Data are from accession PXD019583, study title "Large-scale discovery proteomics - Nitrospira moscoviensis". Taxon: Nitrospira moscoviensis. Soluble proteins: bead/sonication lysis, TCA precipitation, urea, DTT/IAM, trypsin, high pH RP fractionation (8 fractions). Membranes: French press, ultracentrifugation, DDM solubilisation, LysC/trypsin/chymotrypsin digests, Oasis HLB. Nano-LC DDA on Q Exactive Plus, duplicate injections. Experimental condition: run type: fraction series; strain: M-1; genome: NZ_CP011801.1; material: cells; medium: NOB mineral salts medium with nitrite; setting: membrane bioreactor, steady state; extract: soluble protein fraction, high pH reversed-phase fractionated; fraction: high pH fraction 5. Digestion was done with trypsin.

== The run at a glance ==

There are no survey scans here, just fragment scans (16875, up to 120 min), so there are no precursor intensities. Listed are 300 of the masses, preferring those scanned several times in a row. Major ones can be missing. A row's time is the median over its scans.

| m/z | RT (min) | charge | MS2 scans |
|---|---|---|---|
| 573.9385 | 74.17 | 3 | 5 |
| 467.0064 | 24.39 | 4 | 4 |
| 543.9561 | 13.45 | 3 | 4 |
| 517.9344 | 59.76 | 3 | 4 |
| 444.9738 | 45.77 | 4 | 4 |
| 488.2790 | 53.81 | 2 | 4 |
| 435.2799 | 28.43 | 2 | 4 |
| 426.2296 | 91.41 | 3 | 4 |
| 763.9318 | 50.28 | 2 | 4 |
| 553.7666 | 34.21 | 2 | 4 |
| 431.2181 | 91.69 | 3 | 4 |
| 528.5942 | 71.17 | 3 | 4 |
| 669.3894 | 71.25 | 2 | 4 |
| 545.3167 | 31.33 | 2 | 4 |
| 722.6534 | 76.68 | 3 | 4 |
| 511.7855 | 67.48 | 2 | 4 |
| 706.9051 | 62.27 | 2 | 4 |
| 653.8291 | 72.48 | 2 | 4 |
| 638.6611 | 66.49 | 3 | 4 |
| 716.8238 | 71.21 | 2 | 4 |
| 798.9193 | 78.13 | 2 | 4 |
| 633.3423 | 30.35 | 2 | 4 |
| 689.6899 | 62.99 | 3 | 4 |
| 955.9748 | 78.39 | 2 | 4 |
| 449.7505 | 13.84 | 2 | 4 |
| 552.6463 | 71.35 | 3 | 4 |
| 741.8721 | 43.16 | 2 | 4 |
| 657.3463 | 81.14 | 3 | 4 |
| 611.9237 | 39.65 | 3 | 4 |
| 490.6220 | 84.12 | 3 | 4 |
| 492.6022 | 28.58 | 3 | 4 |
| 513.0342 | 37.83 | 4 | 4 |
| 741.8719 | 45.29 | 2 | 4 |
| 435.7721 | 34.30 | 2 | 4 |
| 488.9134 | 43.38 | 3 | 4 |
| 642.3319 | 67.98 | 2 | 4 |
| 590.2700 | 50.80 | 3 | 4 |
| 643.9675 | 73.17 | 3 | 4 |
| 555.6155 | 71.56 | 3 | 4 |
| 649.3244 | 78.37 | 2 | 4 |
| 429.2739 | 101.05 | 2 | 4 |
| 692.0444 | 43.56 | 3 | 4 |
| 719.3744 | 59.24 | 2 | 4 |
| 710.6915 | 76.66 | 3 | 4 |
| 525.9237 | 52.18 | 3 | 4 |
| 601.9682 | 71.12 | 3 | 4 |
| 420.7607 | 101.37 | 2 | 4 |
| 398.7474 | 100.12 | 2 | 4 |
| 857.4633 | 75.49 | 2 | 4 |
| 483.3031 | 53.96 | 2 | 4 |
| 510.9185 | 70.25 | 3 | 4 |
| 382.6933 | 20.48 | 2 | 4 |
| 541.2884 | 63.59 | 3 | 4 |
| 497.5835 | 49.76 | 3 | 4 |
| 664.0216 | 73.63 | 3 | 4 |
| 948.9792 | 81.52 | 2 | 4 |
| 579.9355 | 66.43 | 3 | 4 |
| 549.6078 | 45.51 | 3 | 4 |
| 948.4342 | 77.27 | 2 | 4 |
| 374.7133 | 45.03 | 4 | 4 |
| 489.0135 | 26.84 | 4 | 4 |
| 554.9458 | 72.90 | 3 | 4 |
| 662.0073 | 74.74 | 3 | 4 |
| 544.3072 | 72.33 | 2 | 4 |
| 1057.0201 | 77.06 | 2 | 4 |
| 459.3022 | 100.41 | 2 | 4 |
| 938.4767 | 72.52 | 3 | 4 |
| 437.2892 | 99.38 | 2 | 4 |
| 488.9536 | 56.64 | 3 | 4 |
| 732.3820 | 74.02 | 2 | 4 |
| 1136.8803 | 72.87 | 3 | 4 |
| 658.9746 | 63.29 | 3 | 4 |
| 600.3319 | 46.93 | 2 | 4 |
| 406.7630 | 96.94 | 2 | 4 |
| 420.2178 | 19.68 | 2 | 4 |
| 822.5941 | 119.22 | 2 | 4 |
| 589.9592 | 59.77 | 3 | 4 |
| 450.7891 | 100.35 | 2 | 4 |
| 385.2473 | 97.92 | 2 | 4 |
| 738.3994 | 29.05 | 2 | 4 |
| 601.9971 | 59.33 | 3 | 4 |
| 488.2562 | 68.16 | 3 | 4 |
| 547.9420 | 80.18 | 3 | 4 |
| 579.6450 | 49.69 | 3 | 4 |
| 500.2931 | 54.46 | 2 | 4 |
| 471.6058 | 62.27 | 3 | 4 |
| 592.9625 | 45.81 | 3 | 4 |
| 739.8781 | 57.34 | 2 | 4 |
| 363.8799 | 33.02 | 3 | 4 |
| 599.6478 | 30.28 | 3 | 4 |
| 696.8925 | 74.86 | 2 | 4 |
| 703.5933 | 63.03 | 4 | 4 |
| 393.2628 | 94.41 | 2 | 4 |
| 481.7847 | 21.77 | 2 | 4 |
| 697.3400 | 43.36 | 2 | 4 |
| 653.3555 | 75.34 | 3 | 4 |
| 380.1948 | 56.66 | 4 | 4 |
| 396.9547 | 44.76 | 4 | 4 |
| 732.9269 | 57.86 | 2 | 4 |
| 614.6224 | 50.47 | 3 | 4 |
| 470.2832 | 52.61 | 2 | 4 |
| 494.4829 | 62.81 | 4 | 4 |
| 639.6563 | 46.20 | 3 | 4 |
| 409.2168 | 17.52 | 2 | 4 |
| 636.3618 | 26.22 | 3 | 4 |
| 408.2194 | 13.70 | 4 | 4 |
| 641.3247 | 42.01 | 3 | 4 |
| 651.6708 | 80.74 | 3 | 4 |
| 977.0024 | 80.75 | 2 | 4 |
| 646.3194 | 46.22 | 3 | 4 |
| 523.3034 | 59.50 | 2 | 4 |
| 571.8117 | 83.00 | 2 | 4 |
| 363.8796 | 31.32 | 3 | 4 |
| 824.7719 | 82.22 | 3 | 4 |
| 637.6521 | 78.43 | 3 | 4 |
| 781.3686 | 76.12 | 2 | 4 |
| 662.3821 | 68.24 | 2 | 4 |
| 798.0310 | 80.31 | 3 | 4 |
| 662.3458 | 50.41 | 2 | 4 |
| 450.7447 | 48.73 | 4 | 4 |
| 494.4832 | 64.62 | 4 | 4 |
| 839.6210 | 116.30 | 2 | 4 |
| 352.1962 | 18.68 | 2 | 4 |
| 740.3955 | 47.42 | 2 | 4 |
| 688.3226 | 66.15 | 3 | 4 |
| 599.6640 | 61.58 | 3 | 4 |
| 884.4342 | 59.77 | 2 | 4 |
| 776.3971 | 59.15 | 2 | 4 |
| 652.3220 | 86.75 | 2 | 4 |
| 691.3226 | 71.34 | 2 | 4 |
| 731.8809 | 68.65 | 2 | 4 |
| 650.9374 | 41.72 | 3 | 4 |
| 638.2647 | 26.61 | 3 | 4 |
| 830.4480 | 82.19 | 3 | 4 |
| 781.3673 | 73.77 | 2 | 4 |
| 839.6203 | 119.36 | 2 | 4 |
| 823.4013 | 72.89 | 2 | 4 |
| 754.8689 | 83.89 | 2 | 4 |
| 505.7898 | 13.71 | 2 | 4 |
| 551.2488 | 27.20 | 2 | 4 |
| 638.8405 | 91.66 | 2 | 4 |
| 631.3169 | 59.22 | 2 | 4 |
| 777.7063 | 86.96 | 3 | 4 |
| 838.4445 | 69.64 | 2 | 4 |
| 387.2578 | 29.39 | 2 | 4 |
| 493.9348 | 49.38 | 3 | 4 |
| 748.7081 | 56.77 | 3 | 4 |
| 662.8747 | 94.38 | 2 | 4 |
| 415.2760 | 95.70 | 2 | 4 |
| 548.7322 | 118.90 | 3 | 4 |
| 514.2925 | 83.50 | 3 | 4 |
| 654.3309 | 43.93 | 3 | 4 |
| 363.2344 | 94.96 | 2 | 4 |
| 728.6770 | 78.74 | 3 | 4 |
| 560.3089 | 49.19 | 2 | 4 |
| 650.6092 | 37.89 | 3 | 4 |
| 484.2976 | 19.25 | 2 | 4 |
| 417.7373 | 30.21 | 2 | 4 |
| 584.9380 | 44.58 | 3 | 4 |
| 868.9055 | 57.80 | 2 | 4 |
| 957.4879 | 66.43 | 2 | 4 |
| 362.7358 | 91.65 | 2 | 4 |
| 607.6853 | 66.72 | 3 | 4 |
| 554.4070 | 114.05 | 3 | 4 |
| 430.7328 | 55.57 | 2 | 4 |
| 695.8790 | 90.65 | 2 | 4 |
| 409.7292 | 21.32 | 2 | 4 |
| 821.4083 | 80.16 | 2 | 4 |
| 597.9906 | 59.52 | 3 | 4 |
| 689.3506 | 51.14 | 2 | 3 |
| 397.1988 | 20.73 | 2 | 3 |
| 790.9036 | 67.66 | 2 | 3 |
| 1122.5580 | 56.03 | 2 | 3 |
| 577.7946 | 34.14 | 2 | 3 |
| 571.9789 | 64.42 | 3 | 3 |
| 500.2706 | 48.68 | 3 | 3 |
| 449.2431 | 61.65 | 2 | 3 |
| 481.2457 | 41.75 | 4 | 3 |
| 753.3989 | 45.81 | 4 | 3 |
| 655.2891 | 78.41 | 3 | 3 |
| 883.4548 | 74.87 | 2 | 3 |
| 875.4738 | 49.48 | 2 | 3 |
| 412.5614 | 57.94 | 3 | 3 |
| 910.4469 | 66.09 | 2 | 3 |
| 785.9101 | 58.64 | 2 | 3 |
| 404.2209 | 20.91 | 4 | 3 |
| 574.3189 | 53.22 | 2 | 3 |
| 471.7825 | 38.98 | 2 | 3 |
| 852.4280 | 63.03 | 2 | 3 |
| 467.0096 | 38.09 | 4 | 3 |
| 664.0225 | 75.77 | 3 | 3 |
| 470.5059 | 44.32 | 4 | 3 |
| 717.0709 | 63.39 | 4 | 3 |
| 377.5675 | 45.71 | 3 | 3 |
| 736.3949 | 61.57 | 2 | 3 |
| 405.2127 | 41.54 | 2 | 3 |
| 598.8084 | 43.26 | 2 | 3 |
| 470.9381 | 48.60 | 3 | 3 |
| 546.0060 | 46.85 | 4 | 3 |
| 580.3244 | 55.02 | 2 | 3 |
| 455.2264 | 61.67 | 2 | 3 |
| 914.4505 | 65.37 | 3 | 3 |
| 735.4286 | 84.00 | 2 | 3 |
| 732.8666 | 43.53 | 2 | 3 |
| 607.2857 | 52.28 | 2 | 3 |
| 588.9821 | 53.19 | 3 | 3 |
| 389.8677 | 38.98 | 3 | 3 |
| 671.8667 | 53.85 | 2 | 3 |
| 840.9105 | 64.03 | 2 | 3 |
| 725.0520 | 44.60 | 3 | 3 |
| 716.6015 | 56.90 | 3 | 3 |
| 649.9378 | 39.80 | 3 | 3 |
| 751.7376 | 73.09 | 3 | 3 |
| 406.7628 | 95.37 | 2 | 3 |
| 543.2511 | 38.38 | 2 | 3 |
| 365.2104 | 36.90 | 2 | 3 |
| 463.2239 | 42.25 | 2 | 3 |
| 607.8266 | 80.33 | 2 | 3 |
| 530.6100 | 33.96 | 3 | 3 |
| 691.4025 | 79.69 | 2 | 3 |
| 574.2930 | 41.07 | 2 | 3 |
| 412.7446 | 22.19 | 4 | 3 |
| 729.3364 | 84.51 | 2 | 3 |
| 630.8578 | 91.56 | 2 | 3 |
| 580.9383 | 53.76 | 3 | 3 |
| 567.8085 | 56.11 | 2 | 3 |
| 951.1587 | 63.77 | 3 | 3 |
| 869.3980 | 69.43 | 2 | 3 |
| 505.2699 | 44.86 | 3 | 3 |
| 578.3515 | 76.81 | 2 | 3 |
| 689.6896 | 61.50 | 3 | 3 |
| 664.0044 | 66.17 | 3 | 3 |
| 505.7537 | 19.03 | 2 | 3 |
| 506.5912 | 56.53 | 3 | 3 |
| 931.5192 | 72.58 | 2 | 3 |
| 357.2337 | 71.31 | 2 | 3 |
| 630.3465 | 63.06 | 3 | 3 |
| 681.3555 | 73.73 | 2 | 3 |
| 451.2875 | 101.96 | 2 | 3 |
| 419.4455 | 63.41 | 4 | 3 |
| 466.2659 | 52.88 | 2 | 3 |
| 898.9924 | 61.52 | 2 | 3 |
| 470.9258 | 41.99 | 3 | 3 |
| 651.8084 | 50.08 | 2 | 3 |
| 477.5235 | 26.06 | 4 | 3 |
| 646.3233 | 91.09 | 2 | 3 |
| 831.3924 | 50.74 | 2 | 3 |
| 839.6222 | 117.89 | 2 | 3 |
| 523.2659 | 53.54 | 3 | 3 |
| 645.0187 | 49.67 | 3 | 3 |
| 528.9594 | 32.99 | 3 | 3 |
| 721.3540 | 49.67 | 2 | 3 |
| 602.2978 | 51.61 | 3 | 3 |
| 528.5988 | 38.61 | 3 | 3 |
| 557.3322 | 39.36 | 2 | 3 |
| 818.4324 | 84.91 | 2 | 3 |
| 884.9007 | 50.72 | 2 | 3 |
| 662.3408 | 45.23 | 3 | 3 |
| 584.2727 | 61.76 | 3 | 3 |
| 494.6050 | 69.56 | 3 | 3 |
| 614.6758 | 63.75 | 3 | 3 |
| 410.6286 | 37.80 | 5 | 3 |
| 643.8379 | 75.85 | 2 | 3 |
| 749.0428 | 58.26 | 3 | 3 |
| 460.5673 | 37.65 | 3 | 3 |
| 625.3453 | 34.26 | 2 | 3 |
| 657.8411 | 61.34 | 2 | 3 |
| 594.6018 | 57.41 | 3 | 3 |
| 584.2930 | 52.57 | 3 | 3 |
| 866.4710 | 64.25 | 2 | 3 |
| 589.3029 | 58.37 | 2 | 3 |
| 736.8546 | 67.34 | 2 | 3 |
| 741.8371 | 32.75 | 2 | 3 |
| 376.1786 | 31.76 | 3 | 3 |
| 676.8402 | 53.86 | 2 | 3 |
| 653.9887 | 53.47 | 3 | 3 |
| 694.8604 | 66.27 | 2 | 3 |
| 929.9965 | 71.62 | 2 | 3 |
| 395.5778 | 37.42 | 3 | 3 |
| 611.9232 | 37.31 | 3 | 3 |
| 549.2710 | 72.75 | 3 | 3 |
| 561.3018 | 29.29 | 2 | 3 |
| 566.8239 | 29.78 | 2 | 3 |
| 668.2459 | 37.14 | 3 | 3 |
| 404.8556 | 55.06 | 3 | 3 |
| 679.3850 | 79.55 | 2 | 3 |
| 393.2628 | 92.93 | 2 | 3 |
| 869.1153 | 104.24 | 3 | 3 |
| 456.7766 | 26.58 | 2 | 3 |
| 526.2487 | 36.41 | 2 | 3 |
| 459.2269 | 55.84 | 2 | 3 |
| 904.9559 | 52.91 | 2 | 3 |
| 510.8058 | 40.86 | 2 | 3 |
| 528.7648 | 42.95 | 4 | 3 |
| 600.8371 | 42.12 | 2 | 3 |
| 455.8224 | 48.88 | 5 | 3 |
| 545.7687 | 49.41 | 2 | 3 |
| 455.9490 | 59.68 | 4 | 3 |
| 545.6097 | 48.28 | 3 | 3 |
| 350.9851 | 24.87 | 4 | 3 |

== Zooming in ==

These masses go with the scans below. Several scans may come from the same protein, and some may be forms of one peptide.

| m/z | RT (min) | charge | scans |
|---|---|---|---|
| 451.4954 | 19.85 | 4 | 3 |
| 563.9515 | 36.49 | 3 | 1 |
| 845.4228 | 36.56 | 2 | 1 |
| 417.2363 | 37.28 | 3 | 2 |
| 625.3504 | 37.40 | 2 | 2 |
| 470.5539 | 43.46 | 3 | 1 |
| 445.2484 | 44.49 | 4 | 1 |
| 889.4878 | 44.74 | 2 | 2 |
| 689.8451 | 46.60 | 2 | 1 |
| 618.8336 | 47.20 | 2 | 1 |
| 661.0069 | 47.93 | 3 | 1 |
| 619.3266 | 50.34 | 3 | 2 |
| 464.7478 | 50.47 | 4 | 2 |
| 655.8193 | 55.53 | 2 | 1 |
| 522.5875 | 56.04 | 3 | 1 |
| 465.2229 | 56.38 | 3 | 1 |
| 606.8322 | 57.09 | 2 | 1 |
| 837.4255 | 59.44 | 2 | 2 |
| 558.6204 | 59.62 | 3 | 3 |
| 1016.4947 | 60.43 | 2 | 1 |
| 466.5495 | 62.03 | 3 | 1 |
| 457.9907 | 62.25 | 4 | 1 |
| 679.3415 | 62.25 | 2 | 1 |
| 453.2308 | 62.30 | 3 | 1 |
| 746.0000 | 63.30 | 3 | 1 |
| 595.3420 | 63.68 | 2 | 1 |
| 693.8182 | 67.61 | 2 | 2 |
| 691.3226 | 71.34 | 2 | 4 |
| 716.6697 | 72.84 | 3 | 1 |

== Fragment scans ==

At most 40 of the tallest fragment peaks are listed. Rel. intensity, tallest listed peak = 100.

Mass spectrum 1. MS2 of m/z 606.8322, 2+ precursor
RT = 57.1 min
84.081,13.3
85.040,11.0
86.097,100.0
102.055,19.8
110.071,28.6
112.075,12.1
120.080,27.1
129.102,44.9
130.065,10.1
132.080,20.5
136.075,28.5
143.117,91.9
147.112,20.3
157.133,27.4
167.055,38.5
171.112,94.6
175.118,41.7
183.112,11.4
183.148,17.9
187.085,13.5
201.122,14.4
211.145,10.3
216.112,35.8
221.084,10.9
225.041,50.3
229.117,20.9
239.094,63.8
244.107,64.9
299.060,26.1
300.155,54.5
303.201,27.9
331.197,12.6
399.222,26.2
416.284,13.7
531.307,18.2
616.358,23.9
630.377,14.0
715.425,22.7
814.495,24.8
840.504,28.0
Marked peaks: 147.112 (y1 +K) | 331.197 (y3 +SP) | 531.307 (y5 +VT) | 630.377 (y6 +V) | 840.504 (y8 +PI) | 244.107 (b2 +GW) | 129.102 (y1-H2O) | 216.112 (a2) | 84.081 (Imm-K-NH3) | 86.097 (Imm-L/I) | 102.055 (Imm-E)
Proposed peptide: GWEPIVVTSPK, 99%
Protein: Glycosyl transferase, group 1 (NITMOv2_3379, A0A0K2GFP0)

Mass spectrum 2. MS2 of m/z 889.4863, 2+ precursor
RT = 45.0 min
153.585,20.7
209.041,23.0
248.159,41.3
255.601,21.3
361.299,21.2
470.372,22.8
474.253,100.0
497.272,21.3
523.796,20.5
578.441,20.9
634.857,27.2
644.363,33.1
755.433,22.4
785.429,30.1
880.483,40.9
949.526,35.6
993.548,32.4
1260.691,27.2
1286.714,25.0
Marked peaks: 248.159 (y2 +TK) | 474.253 (y4 +PE) | 785.429 (y7 +PLT) | 755.433 (b7) | 993.548 (b9 +HT) | 497.272 (b9^2+) | 1286.714 (b12-H2O) | 880.483 (precursor-H2O^2+)
Proposed peptide: RADIISVHTPLTPETK, 90%
Protein: D-3-phosphoglycerate dehydrogenase (serA, A0A0K2GHQ9)

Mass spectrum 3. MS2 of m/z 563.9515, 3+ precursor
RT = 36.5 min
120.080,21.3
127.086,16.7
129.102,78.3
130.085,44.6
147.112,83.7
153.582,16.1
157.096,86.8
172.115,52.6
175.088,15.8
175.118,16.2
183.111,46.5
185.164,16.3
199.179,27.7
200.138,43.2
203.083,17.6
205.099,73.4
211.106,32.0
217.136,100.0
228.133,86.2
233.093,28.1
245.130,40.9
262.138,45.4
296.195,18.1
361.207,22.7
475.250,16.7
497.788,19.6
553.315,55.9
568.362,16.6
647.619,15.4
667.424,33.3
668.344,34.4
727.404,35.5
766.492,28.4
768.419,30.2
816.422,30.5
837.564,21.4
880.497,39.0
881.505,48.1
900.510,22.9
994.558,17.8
Marked peaks: 147.112 (y1 +K) | 475.250 (y4 +EQA) | 816.422 (y7 +NNL) | 228.133 (b2 +LN) | 129.102 (y1-H2O) | 130.085 (y1-NH3) | 211.106 (b2-NH3) | 200.138 (a2)
Proposed peptide: LNLEEM(+15.99)KNNLEQAK, 90%
Protein: Lipoprotein (NITMOv2_3178, A0A0K2GG27)

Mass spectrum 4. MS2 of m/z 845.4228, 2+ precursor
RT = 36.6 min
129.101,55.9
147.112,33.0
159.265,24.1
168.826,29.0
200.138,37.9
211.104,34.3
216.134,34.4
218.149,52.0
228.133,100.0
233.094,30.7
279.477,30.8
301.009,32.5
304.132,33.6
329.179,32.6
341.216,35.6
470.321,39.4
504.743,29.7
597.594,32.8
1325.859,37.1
Marked peaks: 147.112 (y1 +K) | 218.149 (y2 +A) | 228.133 (b2 +LN) | 341.216 (b3 +L) | 129.101 (y1-H2O) | 329.179 (y3-NH3) | 211.104 (b2-NH3) | 200.138 (a2)
Proposed peptide: LNLEEM(+15.99)KNNLEQAK, 90%
Protein: Lipoprotein (NITMOv2_3178, A0A0K2GG27)

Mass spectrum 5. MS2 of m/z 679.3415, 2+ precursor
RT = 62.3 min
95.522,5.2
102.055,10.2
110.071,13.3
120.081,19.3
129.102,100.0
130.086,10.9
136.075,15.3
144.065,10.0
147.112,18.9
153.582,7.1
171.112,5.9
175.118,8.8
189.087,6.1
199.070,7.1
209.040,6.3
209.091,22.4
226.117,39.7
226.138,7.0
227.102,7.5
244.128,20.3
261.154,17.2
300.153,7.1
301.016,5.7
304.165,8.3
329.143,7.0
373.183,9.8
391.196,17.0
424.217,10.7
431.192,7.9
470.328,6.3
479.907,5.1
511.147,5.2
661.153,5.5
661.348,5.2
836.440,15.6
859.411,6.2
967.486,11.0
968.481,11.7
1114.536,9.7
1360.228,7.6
Marked peaks: 147.112 (y1 +K) | 261.154 (y2 +N) | 424.217 (y3 +Y) | 836.440 (y7) | 967.486 (y8 +M) | 244.128 (b2 +DK) | 391.196 (b3 +F) | 129.102 (y1-H2O) | 130.086 (y1-NH3) | 226.117 (b2-H2O) | 227.102 (b2-NH3) | 373.183 (b3-H2O) | 171.112 (int. GL) | 300.153 (int. GLE) | 431.192 (int. MGLE) | 102.055 (Imm-E) | 120.081 (Imm-F) | 136.075 (Imm-Y) | 968.481 (y8 iso1)
Proposed peptide: DKFMGLELYNK, 99%
Protein: D-3-phosphoglycerate dehydrogenase (serA, A0A0K2GHQ9)

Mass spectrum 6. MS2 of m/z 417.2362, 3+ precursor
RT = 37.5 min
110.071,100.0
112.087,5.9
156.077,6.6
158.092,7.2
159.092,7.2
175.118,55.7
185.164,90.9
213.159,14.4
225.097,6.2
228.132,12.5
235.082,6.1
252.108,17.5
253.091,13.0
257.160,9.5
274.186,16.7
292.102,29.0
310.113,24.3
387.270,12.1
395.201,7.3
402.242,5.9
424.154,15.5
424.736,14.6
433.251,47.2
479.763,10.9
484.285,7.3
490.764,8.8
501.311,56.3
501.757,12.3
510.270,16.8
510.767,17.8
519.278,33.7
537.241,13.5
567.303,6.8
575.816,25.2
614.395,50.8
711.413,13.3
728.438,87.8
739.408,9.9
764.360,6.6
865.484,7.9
Marked peaks: 175.118 (y1 +R) | 274.186 (y2 +V) | 387.270 (y3 +I) | 501.311 (y4 +N) | 614.395 (y5 +I) | 728.438 (y6 +N) | 433.251 (y7^2+ +H) | 490.764 (y8^2+ +D) | 519.278 (y9^2+ +G) | 575.816 (y10^2+ +L) | 213.159 (b2 +VL) | 158.092 (y1-NH3) | 257.160 (y2-NH3) | 484.285 (y4-NH3) | 711.413 (y6-NH3) | 424.736 (y7-NH3^2+) | 510.270 (y9-H2O^2+) | 510.767 (y9-NH3^2+) | 567.303 (y10-NH3^2+) | 185.164 (a2) | 225.097 (int. DH-CO) | 228.132 (int. NI) | 252.108 (int. HN) | 253.091 (int. DH) | 310.113 (int. GDH) | 424.154 (int. GDHN) | 110.071 (Imm-H) | 112.087 (Imm-R-NH3)
Proposed peptide: VLGDHNINIVR, 99%
Protein: D-3-phosphoglycerate dehydrogenase (serA, A0A0K2GHQ9)

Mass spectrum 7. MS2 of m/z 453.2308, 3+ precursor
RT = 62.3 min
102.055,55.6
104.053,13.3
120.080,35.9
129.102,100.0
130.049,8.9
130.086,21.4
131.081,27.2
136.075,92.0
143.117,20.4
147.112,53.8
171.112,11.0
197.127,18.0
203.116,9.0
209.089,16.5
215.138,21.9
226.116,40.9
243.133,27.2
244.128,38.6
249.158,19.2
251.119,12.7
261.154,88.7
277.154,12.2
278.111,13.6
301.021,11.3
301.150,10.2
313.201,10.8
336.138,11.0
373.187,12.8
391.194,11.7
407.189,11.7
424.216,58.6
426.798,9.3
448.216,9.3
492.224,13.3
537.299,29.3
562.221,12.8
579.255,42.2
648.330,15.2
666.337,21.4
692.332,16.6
Same neutral mass as scan 5, in a different charge state and at about the same time. The peaks in common include scan 5's b2, b3, y1, y2 and y3.
Marked peaks: 147.112 (y1 +K) | 261.154 (y2 +N) | 131.081 (y2^2+) | 424.216 (y3 +Y) | 537.299 (y4 +L) | 666.337 (y5 +E) | 244.128 (b2 +DK) | 391.194 (b3 +F) | 579.255 (b5 +MG) | 129.102 (y1-H2O) | 130.086 (y1-NH3) | 407.189 (y3-NH3) | 648.330 (y5-H2O) | 226.116 (b2-H2O) | 373.187 (b3-H2O) | 143.117 (int. GL-CO) | 171.112 (int. GL) | 215.138 (int. LE-CO) | 243.133 (int. LE) | 249.158 (int. LY-CO) | 277.154 (int. LY) | 278.111 (int. YN) | 336.138 (int. FMG) | 102.055 (Imm-E) | 104.053 (Imm-M) | 120.080 (Imm-F) | 136.075 (Imm-Y)
Proposed peptide: DKFMGLELYNK, 99%
Protein: D-3-phosphoglycerate dehydrogenase (serA, A0A0K2GHQ9)

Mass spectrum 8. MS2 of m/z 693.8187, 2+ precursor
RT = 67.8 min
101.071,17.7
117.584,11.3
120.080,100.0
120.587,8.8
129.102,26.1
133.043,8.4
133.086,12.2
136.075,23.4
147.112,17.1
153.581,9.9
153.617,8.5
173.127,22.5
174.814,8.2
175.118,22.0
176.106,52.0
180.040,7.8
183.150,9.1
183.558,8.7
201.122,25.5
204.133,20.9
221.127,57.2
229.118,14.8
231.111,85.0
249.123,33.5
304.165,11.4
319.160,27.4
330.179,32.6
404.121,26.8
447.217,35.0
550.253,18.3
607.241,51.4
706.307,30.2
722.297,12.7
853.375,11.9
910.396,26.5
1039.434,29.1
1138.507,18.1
Marked peaks: 147.112 (y1 +K) | 204.133 (y2 +G) | 319.160 (y3 +D) | 447.217 (y5 +GA) | 607.241 (y6 +C(+57.02)) | 706.307 (y7 +V) | 853.375 (y8 +F) | 910.396 (y9 +G) | 1039.434 (y10 +E) | 1138.507 (y11 +V) | 249.123 (b2 +FT) | 129.102 (y1-H2O) | 231.111 (b2-H2O) | 330.179 (b3-H2O) | 221.127 (a2) | 173.127 (int. TV-CO) | 201.122 (int. TV) | 229.118 (int. VE) | 304.165 (int. GFV) | 404.121 (int. C(+57.02)GAD) | 120.080 (Imm-F) | 133.043 (Imm-C(cam))
Proposed peptide: FTVEGFVC(+57.02)GADGK, 99%
Protein: Carboxypeptidase regulatory-like domain-containing protein (NITMOv2_0730, A0A0K2G867)

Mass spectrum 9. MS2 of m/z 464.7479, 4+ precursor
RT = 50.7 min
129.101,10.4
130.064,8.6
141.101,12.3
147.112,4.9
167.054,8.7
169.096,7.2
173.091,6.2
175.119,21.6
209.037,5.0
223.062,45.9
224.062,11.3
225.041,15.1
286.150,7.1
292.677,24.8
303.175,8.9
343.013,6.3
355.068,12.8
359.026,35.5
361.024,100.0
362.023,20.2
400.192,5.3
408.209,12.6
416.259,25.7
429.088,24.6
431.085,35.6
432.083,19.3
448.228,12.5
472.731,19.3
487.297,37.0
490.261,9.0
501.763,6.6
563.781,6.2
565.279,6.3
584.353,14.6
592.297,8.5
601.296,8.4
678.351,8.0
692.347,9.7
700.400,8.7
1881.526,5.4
Marked peaks: 175.119 (y1 +R) | 303.175 (y2 +Q) | 416.259 (y3 +L) | 487.297 (y4 +A) | 584.353 (y5 +P) | 292.677 (y5^2+) | 565.279 (b5) | 678.351 (b6 +I) | 408.209 (b7^2+ +H) | 472.731 (b8^2+ +E) | 601.296 (b11^2+ +LSG) | 286.150 (y2-NH3) | 563.781 (b10-H2O^2+) | 592.297 (b11-H2O^2+) | 173.091 (a2)
Proposed peptide: AEHNLIHELSGAPALQR, 99%
Protein: FIST C-domain domain-containing protein (NITMOv2_0239, A0A0K2G6V2)

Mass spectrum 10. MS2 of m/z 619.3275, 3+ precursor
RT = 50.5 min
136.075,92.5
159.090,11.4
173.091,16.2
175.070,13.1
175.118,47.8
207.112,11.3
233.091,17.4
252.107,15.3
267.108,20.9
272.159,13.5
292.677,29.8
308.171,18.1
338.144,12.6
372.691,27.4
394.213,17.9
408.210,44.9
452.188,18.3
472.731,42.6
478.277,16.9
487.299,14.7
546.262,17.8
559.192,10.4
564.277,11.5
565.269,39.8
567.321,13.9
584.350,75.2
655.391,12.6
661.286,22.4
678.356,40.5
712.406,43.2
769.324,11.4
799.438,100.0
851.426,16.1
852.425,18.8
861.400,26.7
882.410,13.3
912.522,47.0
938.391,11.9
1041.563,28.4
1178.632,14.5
The same neutral mass as scan 9, in a different charge state and at about the same time. Recurring here: scan 9's b5, b6, b7^2+, b8^2+, y1, y4, y5 and y5^2+.
Marked peaks: 175.118 (y1 +R) | 487.299 (y4 +ALQ) | 584.350 (y5 +P) | 292.677 (y5^2+) | 655.391 (y6 +A) | 712.406 (y7 +G) | 799.438 (y8 +S) | 912.522 (y9 +L) | 1041.563 (y10 +E) | 1178.632 (y11 +H) | 338.144 (b3 +AEH) | 452.188 (b4 +N) | 565.269 (b5 +L) | 678.356 (b6 +I) | 408.210 (b7^2+ +H) | 472.731 (b8^2+ +E) | 567.321 (y5-NH3) | 564.277 (b10-NH3^2+) | 173.091 (a2) | 252.107 (int. HN) | 267.108 (int. EH) | 478.277 (int. HNLI)
Proposed peptide: AEHNLIHELSGAPALQR, 99%
Protein: FIST C-domain domain-containing protein (NITMOv2_0239, A0A0K2G6V2)
Likely co-fragmented peptide: C(+57.02)SSHSPLLISIDQEGGR (3+), giving 546.262 (y5) | 559.192 (b5) | 661.286 (y6) | 769.324 (b7) | 861.400 (y8) | 882.410 (b8)

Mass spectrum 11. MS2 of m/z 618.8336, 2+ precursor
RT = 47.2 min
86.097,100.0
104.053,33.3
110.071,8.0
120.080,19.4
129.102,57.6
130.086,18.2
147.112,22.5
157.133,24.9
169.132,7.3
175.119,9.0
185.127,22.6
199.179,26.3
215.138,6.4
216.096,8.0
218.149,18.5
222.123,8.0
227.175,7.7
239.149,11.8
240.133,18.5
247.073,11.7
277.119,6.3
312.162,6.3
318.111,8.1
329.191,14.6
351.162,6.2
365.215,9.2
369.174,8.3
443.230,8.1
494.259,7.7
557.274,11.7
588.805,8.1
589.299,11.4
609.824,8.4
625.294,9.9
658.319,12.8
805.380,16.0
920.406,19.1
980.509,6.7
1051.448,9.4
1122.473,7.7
Marked peaks: 147.112 (y1 +K) | 218.149 (y2 +A) | 365.215 (y3 +F) | 494.259 (y4 +E) | 625.294 (y5 +M) | 980.509 (y8 +ELL) | 129.102 (y1-H2O) | 130.086 (y1-NH3) | 239.149 (b2-H2O) | 240.133 (b2-NH3) | 369.174 (b3-NH3) | 609.824 (precursor-H2O^2+) | 199.179 (int. LL-CO) | 227.175 (int. LL) | 277.119 (int. EF) | 86.097 (Imm-L/I) | 104.053 (Imm-M) | 120.080 (Imm-F)
Proposed peptide: QKELLMEFAK, 99%
Protein: Chaperone protein DnaJ (dnaJ, A0A0K2GD60)

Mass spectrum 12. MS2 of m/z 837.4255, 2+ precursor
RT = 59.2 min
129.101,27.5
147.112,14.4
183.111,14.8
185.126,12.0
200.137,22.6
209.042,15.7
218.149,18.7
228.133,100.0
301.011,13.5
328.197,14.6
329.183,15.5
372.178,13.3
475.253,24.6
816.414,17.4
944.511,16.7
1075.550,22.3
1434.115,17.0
Relative to scan 4, this peptide measures about 15.99 Da lighter. Recurring here: scan 4's b2, y1 and y2.
Marked peaks: 147.112 (y1 +K) | 218.149 (y2 +A) | 475.253 (y4 +EQ) | 816.414 (y7 +NNL) | 944.511 (y8 +K) | 1075.550 (y9 +M) | 228.133 (b2 +LN) | 129.101 (y1-H2O) | 328.197 (y3-H2O) | 329.183 (y3-NH3) | 200.137 (a2)
Proposed peptide: LNLEEMKNNLEQAK, 99%
Protein: Lipoprotein (NITMOv2_3178, A0A0K2GG27)

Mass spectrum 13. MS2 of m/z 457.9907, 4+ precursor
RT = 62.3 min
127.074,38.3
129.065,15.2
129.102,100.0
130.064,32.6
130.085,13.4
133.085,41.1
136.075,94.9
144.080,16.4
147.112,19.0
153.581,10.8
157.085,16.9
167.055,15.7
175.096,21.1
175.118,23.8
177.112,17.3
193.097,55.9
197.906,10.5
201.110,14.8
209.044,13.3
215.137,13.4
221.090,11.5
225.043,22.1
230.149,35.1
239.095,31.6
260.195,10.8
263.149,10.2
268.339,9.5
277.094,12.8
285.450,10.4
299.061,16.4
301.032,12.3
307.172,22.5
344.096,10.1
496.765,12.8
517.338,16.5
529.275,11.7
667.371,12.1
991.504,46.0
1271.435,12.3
Marked peaks: 147.112 (y1 +K) | 260.195 (y2 +L) | 517.338 (y4 +KE) | 991.504 (y8) | 667.371 (y11^2+ +LTK) | 129.065 (b2 +GA) | 129.102 (y1-H2O) | 130.085 (y1-NH3) | 136.075 (Imm-Y)
Proposed peptide: GAFGYLTKPFDDKELK, 90%
Protein: Putative DNA-binding response regulator in two-component system (yfhA, A0A0K2GCF9)

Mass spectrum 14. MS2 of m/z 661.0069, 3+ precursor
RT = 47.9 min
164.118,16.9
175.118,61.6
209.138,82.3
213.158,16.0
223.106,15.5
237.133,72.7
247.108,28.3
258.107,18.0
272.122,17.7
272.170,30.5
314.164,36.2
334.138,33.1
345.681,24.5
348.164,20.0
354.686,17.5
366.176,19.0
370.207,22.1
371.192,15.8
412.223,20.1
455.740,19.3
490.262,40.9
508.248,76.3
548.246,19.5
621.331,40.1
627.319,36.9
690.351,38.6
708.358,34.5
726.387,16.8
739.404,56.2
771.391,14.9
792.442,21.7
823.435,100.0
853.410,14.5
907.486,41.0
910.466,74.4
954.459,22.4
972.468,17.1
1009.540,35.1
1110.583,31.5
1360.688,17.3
Marked peaks: 175.118 (y1 +R) | 490.262 (y4 +SID) | 627.319 (y5 +H) | 314.164 (y5^2+) | 726.387 (y6 +V) | 823.435 (y7 +P) | 412.223 (y7^2+) | 910.466 (y8 +S) | 455.740 (y8^2+) | 1009.540 (y9 +V) | 1110.583 (y10 +T) | 1360.688 (y12 +SY) | 237.133 (b2 +HV) | 366.176 (b3 +E) | 508.248 (b5 +AA) | 621.331 (b6 +I) | 708.358 (b7 +S) | 354.686 (b7^2+) | 972.468 (b9 +YT) | 348.164 (b3-H2O) | 690.351 (b7-H2O) | 345.681 (b7-H2O^2+) | 853.410 (b8-H2O) | 954.459 (b9-H2O) | 209.138 (a2) | 272.122 (int. EAA) | 371.192 (int. VEAA)
Proposed peptide: HVEAAISYTVSPVHSIDR, 99%
Protein: Pyruvate carboxylase subunit B (pycB, A0A0K2G978)

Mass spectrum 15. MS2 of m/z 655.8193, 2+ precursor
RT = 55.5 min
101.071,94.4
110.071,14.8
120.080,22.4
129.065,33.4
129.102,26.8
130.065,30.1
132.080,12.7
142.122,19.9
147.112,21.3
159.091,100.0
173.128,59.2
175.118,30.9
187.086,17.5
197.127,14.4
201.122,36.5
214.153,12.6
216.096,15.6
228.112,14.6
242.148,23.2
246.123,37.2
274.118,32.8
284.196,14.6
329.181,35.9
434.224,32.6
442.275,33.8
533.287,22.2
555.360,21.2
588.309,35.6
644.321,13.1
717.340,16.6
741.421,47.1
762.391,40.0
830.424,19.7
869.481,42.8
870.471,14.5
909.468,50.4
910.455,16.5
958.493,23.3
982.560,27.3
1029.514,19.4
Marked peaks: 147.112 (y1 +K) | 434.224 (y4 +GTE) | 533.287 (y5 +V) | 762.391 (y7 +TQ) | 909.468 (y8 +F) | 129.065 (b2 +GA) | 216.096 (b3 +S) | 129.102 (y1-H2O) | 644.321 (y6-NH3) | 101.071 (a2) | 329.181 (int. TQV) | 120.080 (Imm-F) | 159.091 (Imm-W)
Proposed peptide: GASWFTQVGTEK, 99%
Protein: NADH-quinone oxidoreductase, subunit F (nuoF, A0A0K2GHL7)

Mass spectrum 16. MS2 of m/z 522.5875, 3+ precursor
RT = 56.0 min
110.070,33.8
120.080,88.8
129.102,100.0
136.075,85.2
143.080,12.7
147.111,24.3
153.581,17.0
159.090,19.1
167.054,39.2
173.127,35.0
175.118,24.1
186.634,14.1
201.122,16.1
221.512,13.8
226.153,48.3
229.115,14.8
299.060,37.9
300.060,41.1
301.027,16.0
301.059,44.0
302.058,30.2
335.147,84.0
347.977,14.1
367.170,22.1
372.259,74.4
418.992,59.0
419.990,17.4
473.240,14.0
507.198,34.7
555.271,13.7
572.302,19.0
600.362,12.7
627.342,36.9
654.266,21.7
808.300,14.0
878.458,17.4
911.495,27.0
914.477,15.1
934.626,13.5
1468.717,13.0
Marked peaks: 175.118 (y1 +R) | 335.147 (y2 +C(+57.02)) | 507.198 (y4 +GD) | 654.266 (y5 +F) | 229.115 (b2 +LD) | 627.342 (b5 +RLE) | 911.495 (b8 +LGN) | 808.300 (y7-NH3) | 201.122 (a2) | 120.080 (Imm-F)
Proposed peptide: LDRLELGNFGDC(+57.02)R isolated at M+1, 99%
Protein: Addiction module killer protein (NITMOv2_0924, A0A0K2G8S4)

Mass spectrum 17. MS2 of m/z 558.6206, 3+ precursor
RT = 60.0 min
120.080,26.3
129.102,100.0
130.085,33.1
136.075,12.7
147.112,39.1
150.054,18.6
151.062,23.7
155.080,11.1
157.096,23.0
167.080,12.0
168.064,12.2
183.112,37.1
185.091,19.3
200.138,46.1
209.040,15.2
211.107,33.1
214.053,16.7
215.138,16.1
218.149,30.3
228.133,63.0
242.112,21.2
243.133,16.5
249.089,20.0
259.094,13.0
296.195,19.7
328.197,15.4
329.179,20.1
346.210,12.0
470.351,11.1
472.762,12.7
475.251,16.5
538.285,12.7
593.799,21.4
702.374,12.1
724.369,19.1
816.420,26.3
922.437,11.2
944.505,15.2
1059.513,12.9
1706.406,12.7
The same neutral mass as scan 12, in a different charge state. The peaks in common include that scan's b2, y1, y2, y4, y7 and y8.
Marked peaks: 147.112 (y1 +K) | 218.149 (y2 +A) | 346.210 (y3 +Q) | 475.251 (y4 +E) | 702.374 (y6 +NL) | 816.420 (y7 +N) | 944.505 (y8 +K) | 472.762 (y8^2+) | 538.285 (y9^2+ +M) | 228.133 (b2 +LN) | 129.102 (y1-H2O) | 130.085 (y1-NH3) | 328.197 (y3-H2O) | 329.179 (y3-NH3) | 593.799 (y10-H2O^2+) | 211.107 (b2-NH3) | 200.138 (a2) | 215.138 (int. LE-CO) | 243.133 (int. LE) | 259.094 (int. EE)
Proposed peptide: LNLEEMKNNLEQAK, 99%
Protein: Lipoprotein (NITMOv2_3178, A0A0K2GG27)

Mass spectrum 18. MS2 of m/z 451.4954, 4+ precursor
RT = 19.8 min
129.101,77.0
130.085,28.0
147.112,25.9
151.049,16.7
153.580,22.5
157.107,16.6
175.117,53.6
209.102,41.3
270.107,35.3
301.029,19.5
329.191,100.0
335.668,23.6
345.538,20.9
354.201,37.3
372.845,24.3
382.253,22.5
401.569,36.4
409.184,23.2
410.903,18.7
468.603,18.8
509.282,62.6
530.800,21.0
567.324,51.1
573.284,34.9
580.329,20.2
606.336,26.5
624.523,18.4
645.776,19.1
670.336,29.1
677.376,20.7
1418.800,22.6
Marked peaks: 175.117 (y1 +R) | 329.191 (y3 +PG) | 573.284 (y5 +PM(+15.99)) | 670.336 (y6 +P) | 335.668 (y6^2+) | 382.253 (b3 +RPK) | 567.324 (b11^2+) | 410.903 (b12^3+ +P) | 157.107 (y1-H2O) | 509.282 (y5-CH4SO) | 606.336 (y6-CH4SO) | 270.107 (int. PGD)
Proposed peptide: RPKPSKPGDVAPPM(+15.99)PGR, 90%
Protein: Pyruvate carboxylase subunit B (pycB, A0A0K2G978)

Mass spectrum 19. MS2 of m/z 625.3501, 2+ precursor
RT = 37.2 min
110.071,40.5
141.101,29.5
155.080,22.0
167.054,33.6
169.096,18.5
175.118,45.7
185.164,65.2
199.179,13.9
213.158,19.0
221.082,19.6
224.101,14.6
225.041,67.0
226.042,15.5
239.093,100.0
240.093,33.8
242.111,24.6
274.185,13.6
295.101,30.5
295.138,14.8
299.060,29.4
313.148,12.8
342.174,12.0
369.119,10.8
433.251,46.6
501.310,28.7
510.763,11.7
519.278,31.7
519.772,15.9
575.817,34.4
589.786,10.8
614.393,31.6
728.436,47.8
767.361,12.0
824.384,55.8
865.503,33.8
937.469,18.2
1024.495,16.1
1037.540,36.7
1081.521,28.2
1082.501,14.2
Same neutral mass as scan 6, at another charge and at about the same time. The peaks in common include scan 6's y1, y2, y4, y5, y6, y7^2+, y9^2+ and y10^2+.
Marked peaks: 175.118 (y1 +R) | 274.185 (y2 +V) | 501.310 (y4 +NI) | 614.393 (y5 +I) | 728.436 (y6 +N) | 865.503 (y7 +H) | 433.251 (y7^2+) | 1037.540 (y9 +GD) | 519.278 (y9^2+) | 575.817 (y10^2+ +L) | 213.158 (b2 +VL) | 510.763 (y9-NH3^2+) | 185.164 (a2) | 342.174 (int. NIN) | 110.071 (Imm-H)
Proposed peptide: VLGDHNINIVR, 99%
Protein: D-3-phosphoglycerate dehydrogenase (serA, A0A0K2GHQ9)
Likely co-fragmented peptide: APGSIGSSSFPSR (2+), giving 169.096 (b2) | 313.148 (b4) | 767.361 (y7) | 824.384 (y8) | 937.469 (y9) | 1024.495 (y10) | 1081.521 (y11)

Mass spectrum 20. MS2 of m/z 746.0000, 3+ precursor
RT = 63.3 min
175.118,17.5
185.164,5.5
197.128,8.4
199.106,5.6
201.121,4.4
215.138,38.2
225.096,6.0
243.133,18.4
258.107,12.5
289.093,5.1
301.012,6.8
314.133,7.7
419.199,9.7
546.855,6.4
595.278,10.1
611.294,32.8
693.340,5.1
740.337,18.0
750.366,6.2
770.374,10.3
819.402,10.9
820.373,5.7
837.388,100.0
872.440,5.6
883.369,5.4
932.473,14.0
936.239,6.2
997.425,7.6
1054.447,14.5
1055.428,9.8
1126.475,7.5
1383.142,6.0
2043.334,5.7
Marked peaks: no assignments
Proposed peptide: unassigned
A peptide near this m/z would explain some peaks: ELIEQHSLC(+57.02)AGC(+57.02)PESMAFR (3+), giving 175.118 (y1) | 243.133 (b2) | 611.294 (y5) | 740.337 (y6) | 837.388 (y7) | 997.425 (y8) | 1054.447 (y9)

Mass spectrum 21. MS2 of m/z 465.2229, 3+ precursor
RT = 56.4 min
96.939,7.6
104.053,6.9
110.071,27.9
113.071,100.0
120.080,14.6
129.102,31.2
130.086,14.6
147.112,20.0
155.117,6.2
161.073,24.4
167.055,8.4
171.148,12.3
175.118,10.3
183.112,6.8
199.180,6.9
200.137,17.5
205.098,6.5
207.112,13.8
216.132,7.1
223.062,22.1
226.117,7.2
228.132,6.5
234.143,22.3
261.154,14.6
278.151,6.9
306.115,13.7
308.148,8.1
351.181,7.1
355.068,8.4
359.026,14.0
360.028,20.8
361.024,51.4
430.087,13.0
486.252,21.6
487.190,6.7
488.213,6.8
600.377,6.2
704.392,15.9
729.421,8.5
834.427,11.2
Marked peaks: 147.112 (y1 +K) | 234.143 (y2 +S) | 834.427 (y7) | 486.252 (y8^2+ +H) | 129.102 (y1-H2O) | 130.086 (y1-NH3) | 216.132 (y2-H2O) | 161.073 (a2) | 487.190 (int. SFHD) | 104.053 (Imm-M) | 110.071 (Imm-H) | 120.080 (Imm-F)
Proposed peptide: GMSFHDVC(+57.02)LLSK, 90%
Protein: Cyclic pyranopterin monophosphate synthase (moaC, A0A0K2GAF4)

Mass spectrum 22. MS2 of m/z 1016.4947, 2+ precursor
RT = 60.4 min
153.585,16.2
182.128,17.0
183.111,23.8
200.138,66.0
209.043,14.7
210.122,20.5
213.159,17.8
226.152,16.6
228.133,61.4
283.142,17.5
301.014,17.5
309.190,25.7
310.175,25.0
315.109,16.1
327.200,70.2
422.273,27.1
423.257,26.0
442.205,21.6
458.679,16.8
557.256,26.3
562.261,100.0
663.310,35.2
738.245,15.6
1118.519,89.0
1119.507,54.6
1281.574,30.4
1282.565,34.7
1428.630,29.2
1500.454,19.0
Marked peaks: no assignments
Proposed peptide: unknown

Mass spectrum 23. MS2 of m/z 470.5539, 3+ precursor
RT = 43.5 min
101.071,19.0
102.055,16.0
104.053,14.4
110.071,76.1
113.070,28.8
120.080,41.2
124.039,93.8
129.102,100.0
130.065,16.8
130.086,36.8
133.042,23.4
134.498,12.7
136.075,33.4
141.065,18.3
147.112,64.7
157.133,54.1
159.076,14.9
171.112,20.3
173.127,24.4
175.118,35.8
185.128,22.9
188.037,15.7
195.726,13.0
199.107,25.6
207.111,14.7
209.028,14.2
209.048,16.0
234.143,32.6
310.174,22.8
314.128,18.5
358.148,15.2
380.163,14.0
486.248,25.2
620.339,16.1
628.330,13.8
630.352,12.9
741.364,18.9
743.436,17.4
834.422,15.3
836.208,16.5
Compared with scan 21, the neutral mass is about 15.99 Da heavier. The peaks in common include that scan's y1, y2 and y8^2+.
Marked peaks: 147.112 (y1 +K) | 234.143 (y2 +S) | 620.339 (y5 +C(+57.02)LL) | 486.248 (y8^2+ +HDV) | 129.102 (y1-H2O) | 130.086 (y1-NH3) | 141.065 (b2-CH4SO) | 104.053 (Imm-M) | 110.071 (Imm-H) | 120.080 (Imm-F) | 133.042 (Imm-C(cam))
Proposed peptide: GM(+15.99)SFHDVC(+57.02)LLSK, 90%
Protein: Cyclic pyranopterin monophosphate synthase (moaC, A0A0K2GAF4)

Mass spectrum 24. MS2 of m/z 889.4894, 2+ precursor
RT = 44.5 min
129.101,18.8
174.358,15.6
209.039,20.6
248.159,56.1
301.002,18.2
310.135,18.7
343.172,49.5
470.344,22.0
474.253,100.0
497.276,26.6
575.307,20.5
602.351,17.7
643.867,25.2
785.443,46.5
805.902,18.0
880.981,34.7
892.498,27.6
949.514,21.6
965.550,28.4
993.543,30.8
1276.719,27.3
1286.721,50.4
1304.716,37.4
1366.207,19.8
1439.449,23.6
Same precursor as scan 2 and at about the same time. Recurring here: that scan's b9, b9^2+, y2, y4 and y7.
Marked peaks: 248.159 (y2 +TK) | 474.253 (y4 +PE) | 575.307 (y5 +T) | 785.443 (y7 +PL) | 343.172 (b3 +RAD) | 892.498 (b8) | 993.543 (b9 +T) | 497.276 (b9^2+) | 602.351 (b11^2+ +PL) | 1304.716 (b12 +T) | 129.101 (y1-H2O) | 1286.721 (b12-H2O) | 643.867 (b12-H2O^2+) | 965.550 (a9) | 880.981 (precursor-NH3^2+)
Proposed peptide: RADIISVHTPLTPETK, 90%
Protein: D-3-phosphoglycerate dehydrogenase (serA, A0A0K2GHQ9)

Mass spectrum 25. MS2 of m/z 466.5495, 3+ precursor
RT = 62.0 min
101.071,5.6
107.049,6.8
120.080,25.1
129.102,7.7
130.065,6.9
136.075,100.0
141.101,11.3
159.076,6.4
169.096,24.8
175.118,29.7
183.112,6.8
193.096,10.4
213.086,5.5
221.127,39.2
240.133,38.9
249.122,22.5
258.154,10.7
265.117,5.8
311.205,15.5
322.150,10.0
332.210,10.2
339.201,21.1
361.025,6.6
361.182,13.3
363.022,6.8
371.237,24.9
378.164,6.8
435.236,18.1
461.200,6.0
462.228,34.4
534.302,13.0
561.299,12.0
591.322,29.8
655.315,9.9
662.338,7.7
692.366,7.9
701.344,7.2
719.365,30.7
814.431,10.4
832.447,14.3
Marked peaks: 175.118 (y1 +R) | 322.150 (y2 +M(+15.99)) | 435.236 (y3 +L) | 655.315 (y5 +GY) | 249.122 (b2 +TF) | 378.164 (b3 +E) | 258.154 (y2-CH4SO) | 371.237 (y3-CH4SO) | 534.302 (y4-CH4SO) | 591.322 (y5-CH4SO) | 692.366 (y6-CH4SO) | 461.200 (b4-H2O) | 221.127 (a2) | 120.080 (Imm-F) | 136.075 (Imm-Y)
Proposed peptide: TFETYTGYLM(+15.99)R, 99%
Protein: Lipoprotein (NITMOv2_3178, A0A0K2GG27)
Likely co-fragmented peptide: AGVPAAVIGTVTGER (3+), giving 361.182 (y3) | 462.228 (y4) | 561.299 (y5) | 662.338 (y6) | 719.365 (y7) | 832.447 (y8)

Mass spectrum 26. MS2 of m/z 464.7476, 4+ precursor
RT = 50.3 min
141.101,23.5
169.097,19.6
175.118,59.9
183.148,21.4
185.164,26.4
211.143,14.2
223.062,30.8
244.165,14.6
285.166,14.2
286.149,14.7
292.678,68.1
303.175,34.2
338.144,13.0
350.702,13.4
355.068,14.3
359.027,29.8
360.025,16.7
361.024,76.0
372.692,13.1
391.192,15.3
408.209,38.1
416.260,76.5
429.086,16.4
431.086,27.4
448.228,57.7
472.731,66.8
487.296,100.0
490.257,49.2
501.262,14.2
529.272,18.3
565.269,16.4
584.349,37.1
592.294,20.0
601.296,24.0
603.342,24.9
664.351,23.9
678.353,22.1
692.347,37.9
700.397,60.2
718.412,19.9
The same neutral mass as scan 10, at another charge and at about the same time. Shared peaks include that scan's b5, b6, b7^2+, b8^2+, y1, y4, y5 and y5^2+.
Marked peaks: 175.118 (y1 +R) | 303.175 (y2 +Q) | 416.260 (y3 +L) | 487.296 (y4 +A) | 584.349 (y5 +P) | 292.678 (y5^2+) | 338.144 (b3 +AEH) | 565.269 (b5 +NL) | 678.353 (b6 +I) | 408.209 (b7^2+ +H) | 472.731 (b8^2+ +E) | 529.272 (b9^2+ +L) | 601.296 (b11^2+ +SG) | 286.149 (y2-NH3) | 592.294 (b11-H2O^2+) | 141.101 (int. AP-CO) | 169.097 (int. AP)
Proposed peptide: AEHNLIHELSGAPALQR, 99%
Protein: FIST C-domain domain-containing protein (NITMOv2_0239, A0A0K2G6V2)
Likely co-fragmented peptide: QRYPFPLVSER (3+), giving 285.166 (b2) | 391.192 (y3) | 448.228 (b3) | 490.257 (y4) | 603.342 (y5) | 692.347 (b5) | 700.397 (y6)

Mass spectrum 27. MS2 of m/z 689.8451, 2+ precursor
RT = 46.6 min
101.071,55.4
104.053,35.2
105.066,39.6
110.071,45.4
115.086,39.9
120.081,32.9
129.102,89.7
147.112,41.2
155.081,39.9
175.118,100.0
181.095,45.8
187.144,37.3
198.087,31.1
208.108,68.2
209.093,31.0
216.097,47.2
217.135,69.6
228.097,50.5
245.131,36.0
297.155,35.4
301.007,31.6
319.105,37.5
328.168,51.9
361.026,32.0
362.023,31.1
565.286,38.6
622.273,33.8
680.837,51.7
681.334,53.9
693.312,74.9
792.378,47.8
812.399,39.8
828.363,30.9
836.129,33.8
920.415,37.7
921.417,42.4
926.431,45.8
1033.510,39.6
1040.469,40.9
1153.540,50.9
Marked peaks: 175.118 (y1 +R) | 622.273 (y6) | 693.312 (y7 +A) | 792.378 (y8 +V) | 1033.510 (y10 +IQ) | 245.131 (b2 +ML) | 328.168 (b3-H2O) | 217.135 (a2) | 680.837 (precursor-H2O^2+) | 681.334 (precursor-NH3^2+) | 101.071 (Imm-Q) | 104.053 (Imm-M)
Proposed peptide: MLTIQVASSGTDR, 85%
Protein: Haemolysin-type calcium binding-related domain-containing protein (NITMOv2_1155, A0A0K2G9D8)

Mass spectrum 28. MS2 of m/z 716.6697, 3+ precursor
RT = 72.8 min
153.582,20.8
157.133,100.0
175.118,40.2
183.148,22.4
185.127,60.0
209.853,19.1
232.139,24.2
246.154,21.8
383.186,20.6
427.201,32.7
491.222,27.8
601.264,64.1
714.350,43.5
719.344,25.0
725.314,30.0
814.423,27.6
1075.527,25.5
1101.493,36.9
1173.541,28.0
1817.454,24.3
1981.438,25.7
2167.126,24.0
Marked peaks: 175.118 (y1 +R) | 427.201 (y3 +HD) | 601.264 (y5 +SS) | 714.350 (y6 +I) | 1101.493 (y10) | 185.127 (b2 +AL) | 157.133 (a2)
Proposed peptide: ALEEGLESFAGC(+57.02)AVISSHDR, 90%
Protein: Energy-dependent translational throttle protein EttA (yjjK, A0A0K2GK24)

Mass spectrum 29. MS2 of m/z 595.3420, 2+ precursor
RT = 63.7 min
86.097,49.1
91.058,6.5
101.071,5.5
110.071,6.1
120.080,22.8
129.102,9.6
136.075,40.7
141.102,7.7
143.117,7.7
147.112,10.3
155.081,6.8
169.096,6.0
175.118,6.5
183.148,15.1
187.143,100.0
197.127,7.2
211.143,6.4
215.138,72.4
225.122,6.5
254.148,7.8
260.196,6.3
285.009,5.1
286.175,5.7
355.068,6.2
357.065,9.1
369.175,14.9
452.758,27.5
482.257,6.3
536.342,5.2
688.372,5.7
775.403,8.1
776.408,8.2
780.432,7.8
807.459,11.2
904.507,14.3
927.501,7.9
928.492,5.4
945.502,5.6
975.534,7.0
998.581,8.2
Marked peaks: 147.112 (y1 +K) | 260.196 (y2 +L) | 536.342 (y4 +LY) | 807.459 (y7 +GVD) | 904.507 (y8 +P) | 452.758 (y8^2+) | 215.138 (b2 +TI) | 286.175 (b3 +A) | 129.102 (y1-H2O) | 197.127 (b2-H2O) | 187.143 (a2) | 141.102 (int. AP-CO) | 155.081 (int. PG) | 169.096 (int. AP) | 254.148 (int. PGV) | 369.175 (int. PGVD) | 482.257 (int. PGVDL) | 86.097 (Imm-L/I) | 136.075 (Imm-Y)
Proposed peptide: TIAPGVDLYLK, 99%
Protein: Threonine synthase (thrC, A0A0K2GIS5)

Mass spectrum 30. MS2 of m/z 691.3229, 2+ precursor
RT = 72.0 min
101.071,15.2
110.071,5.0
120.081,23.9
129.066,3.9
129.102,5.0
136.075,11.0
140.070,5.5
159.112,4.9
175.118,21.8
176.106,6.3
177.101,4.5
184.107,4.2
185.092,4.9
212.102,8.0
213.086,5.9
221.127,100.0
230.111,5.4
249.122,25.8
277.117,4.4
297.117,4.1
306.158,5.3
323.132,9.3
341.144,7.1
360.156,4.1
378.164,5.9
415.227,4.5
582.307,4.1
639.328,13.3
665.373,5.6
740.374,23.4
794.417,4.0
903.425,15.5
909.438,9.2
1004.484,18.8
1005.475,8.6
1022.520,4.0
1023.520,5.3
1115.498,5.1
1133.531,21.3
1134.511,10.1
Against scan 25, the neutral mass is about 16.00 Da lighter. The peaks in common include scan 25's b2, b3 and y1. Moved by the same mass: scan 25's y2 to 306.158, y5 to 639.328.
Marked peaks: 175.118 (y1 +R) | 306.158 (y2 +M) | 582.307 (y4 +YL) | 639.328 (y5 +G) | 740.374 (y6 +T) | 903.425 (y7 +Y) | 1004.484 (y8 +T) | 1133.531 (y9 +E) | 249.122 (b2 +TF) | 378.164 (b3 +E) | 360.156 (b3-H2O) | 221.127 (a2) | 277.117 (int. FE) | 120.081 (Imm-F) | 136.075 (Imm-Y)
Proposed peptide: TFETYTGYLMR, 99%
Protein: Lipoprotein (NITMOv2_3178, A0A0K2GG27)

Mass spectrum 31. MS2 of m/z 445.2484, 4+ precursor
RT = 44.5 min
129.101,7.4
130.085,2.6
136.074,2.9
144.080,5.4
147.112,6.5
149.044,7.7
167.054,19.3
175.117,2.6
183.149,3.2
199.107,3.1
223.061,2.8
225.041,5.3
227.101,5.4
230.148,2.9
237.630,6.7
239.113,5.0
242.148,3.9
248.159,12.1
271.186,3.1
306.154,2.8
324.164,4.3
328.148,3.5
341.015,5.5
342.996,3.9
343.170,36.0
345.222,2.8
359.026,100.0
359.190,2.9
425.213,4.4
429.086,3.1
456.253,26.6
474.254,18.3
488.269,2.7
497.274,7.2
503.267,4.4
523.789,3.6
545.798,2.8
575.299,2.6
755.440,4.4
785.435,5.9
The same neutral mass as scan 24, in a different charge state and at about the same time. The peaks in common include scan 24's b3, b9^2+, y2, y4, y5 and y7.
Marked peaks: 147.112 (y1 +K) | 248.159 (y2 +T) | 474.254 (y4 +PE) | 237.630 (y4^2+) | 575.299 (y5 +T) | 785.435 (y7 +PL) | 343.170 (b3 +RAD) | 456.253 (b4 +I) | 755.440 (b7 +ISV) | 497.274 (b9^2+ +HT) | 545.798 (b10^2+ +P) | 129.101 (y1-H2O) | 130.085 (y1-NH3) | 230.148 (y2-H2O) | 359.190 (y3-H2O) | 503.267 (y9-H2O^2+) | 488.269 (b9-H2O^2+) | 199.107 (int. TP) | 227.101 (int. PE) | 239.113 (int. HT) | 306.154 (int. SVH-H2O) | 324.164 (int. SVH) | 328.148 (int. TPE) | 425.213 (int. SVHT)
Proposed peptide: RADIISVHTPLTPETK, 99%
Protein: D-3-phosphoglycerate dehydrogenase (serA, A0A0K2GHQ9)

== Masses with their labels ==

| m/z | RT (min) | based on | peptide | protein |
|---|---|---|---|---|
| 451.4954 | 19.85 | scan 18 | RPKPSKPGDVAPPM(+15.99)PGR | pycB |
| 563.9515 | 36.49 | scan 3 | LNLEEM(+15.99)KNNLEQAK | Lipoprotein (A0A0K2GG27) |
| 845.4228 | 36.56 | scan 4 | LNLEEM(+15.99)KNNLEQAK | Lipoprotein (A0A0K2GG27) |
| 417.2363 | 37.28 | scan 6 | VLGDHNINIVR | serA |
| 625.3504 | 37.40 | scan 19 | VLGDHNINIVR | serA |
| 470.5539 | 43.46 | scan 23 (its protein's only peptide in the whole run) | GM(+15.99)SFHDVC(+57.02)LLSK | moaC (rests on one peptide) |
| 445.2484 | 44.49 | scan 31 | RADIISVHTPLTPETK | serA |
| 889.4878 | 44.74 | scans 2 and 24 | RADIISVHTPLTPETK | serA |
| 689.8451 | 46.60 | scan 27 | MLTIQVASSGTDR | Haemolysin-type calcium binding-related domain-containing protein (A0A0K2G9D8) |
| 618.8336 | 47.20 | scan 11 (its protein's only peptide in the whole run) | QKELLMEFAK | dnaJ (rests on one peptide) |
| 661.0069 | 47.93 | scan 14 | HVEAAISYTVSPVHSIDR | pycB |
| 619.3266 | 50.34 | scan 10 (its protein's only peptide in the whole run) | AEHNLIHELSGAPALQR | FIST C-domain domain-containing protein (A0A0K2G6V2) (rests on one peptide) |
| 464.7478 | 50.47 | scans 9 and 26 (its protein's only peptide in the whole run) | AEHNLIHELSGAPALQR | FIST C-domain domain-containing protein (A0A0K2G6V2) (rests on one peptide) |
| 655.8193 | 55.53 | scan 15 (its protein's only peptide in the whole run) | GASWFTQVGTEK | nuoF (rests on one peptide) |
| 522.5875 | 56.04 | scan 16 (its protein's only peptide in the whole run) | LDRLELGNFGDC(+57.02)R isolated at M+1 | Addiction module killer protein (A0A0K2G8S4) (rests on one peptide) |
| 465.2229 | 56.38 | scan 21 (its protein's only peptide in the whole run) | GMSFHDVC(+57.02)LLSK | moaC (rests on one peptide) |
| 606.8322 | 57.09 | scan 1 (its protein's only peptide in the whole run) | GWEPIVVTSPK | Glycosyl transferase, group 1 (A0A0K2GFP0) (rests on one peptide) |
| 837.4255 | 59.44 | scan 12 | LNLEEMKNNLEQAK | Lipoprotein (A0A0K2GG27) |
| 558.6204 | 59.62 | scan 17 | LNLEEMKNNLEQAK | Lipoprotein (A0A0K2GG27) |
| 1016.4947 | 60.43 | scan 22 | unknown | - |
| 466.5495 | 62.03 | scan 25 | TFETYTGYLM(+15.99)R | Lipoprotein (A0A0K2GG27) |
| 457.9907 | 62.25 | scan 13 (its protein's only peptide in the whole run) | GAFGYLTKPFDDKELK | yfhA (rests on one peptide) |
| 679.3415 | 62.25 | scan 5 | DKFMGLELYNK | serA |
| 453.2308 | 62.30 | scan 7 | DKFMGLELYNK | serA |
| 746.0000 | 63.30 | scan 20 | unknown | - |
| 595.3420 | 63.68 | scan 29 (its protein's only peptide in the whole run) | TIAPGVDLYLK | thrC (rests on one peptide) |
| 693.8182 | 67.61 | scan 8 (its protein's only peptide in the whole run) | FTVEGFVC(+57.02)GADGK | Carboxypeptidase regulatory-like domain-containing protein (A0A0K2G867) (rests on one peptide) |
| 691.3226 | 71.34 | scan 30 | TFETYTGYLMR | Lipoprotein (A0A0K2GG27) |
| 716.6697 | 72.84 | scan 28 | ALEEGLESFAGC(+57.02)AVISSHDR | yjjK |

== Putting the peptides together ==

- Scans 2, 5, 6, 7, 19, 24 and 31: 3 peptides of D-3-phosphoglycerate dehydrogenase (serA, A0A0K2GHQ9). These scans cover residues 134-144, 197-212 and 476-486 of its 531 residues.
- Scans 3, 4, 12, 17, 25 and 30: 2 peptides of Lipoprotein (NITMOv2_3178, A0A0K2GG27). These scans cover residues 79-89 and 144-157 of its 188 residues.
- Scans 14 and 18: 2 peptides of Pyruvate carboxylase subunit B (pycB, A0A0K2G978). These scans cover residues 179-196 and 576-592 of its 651 residues.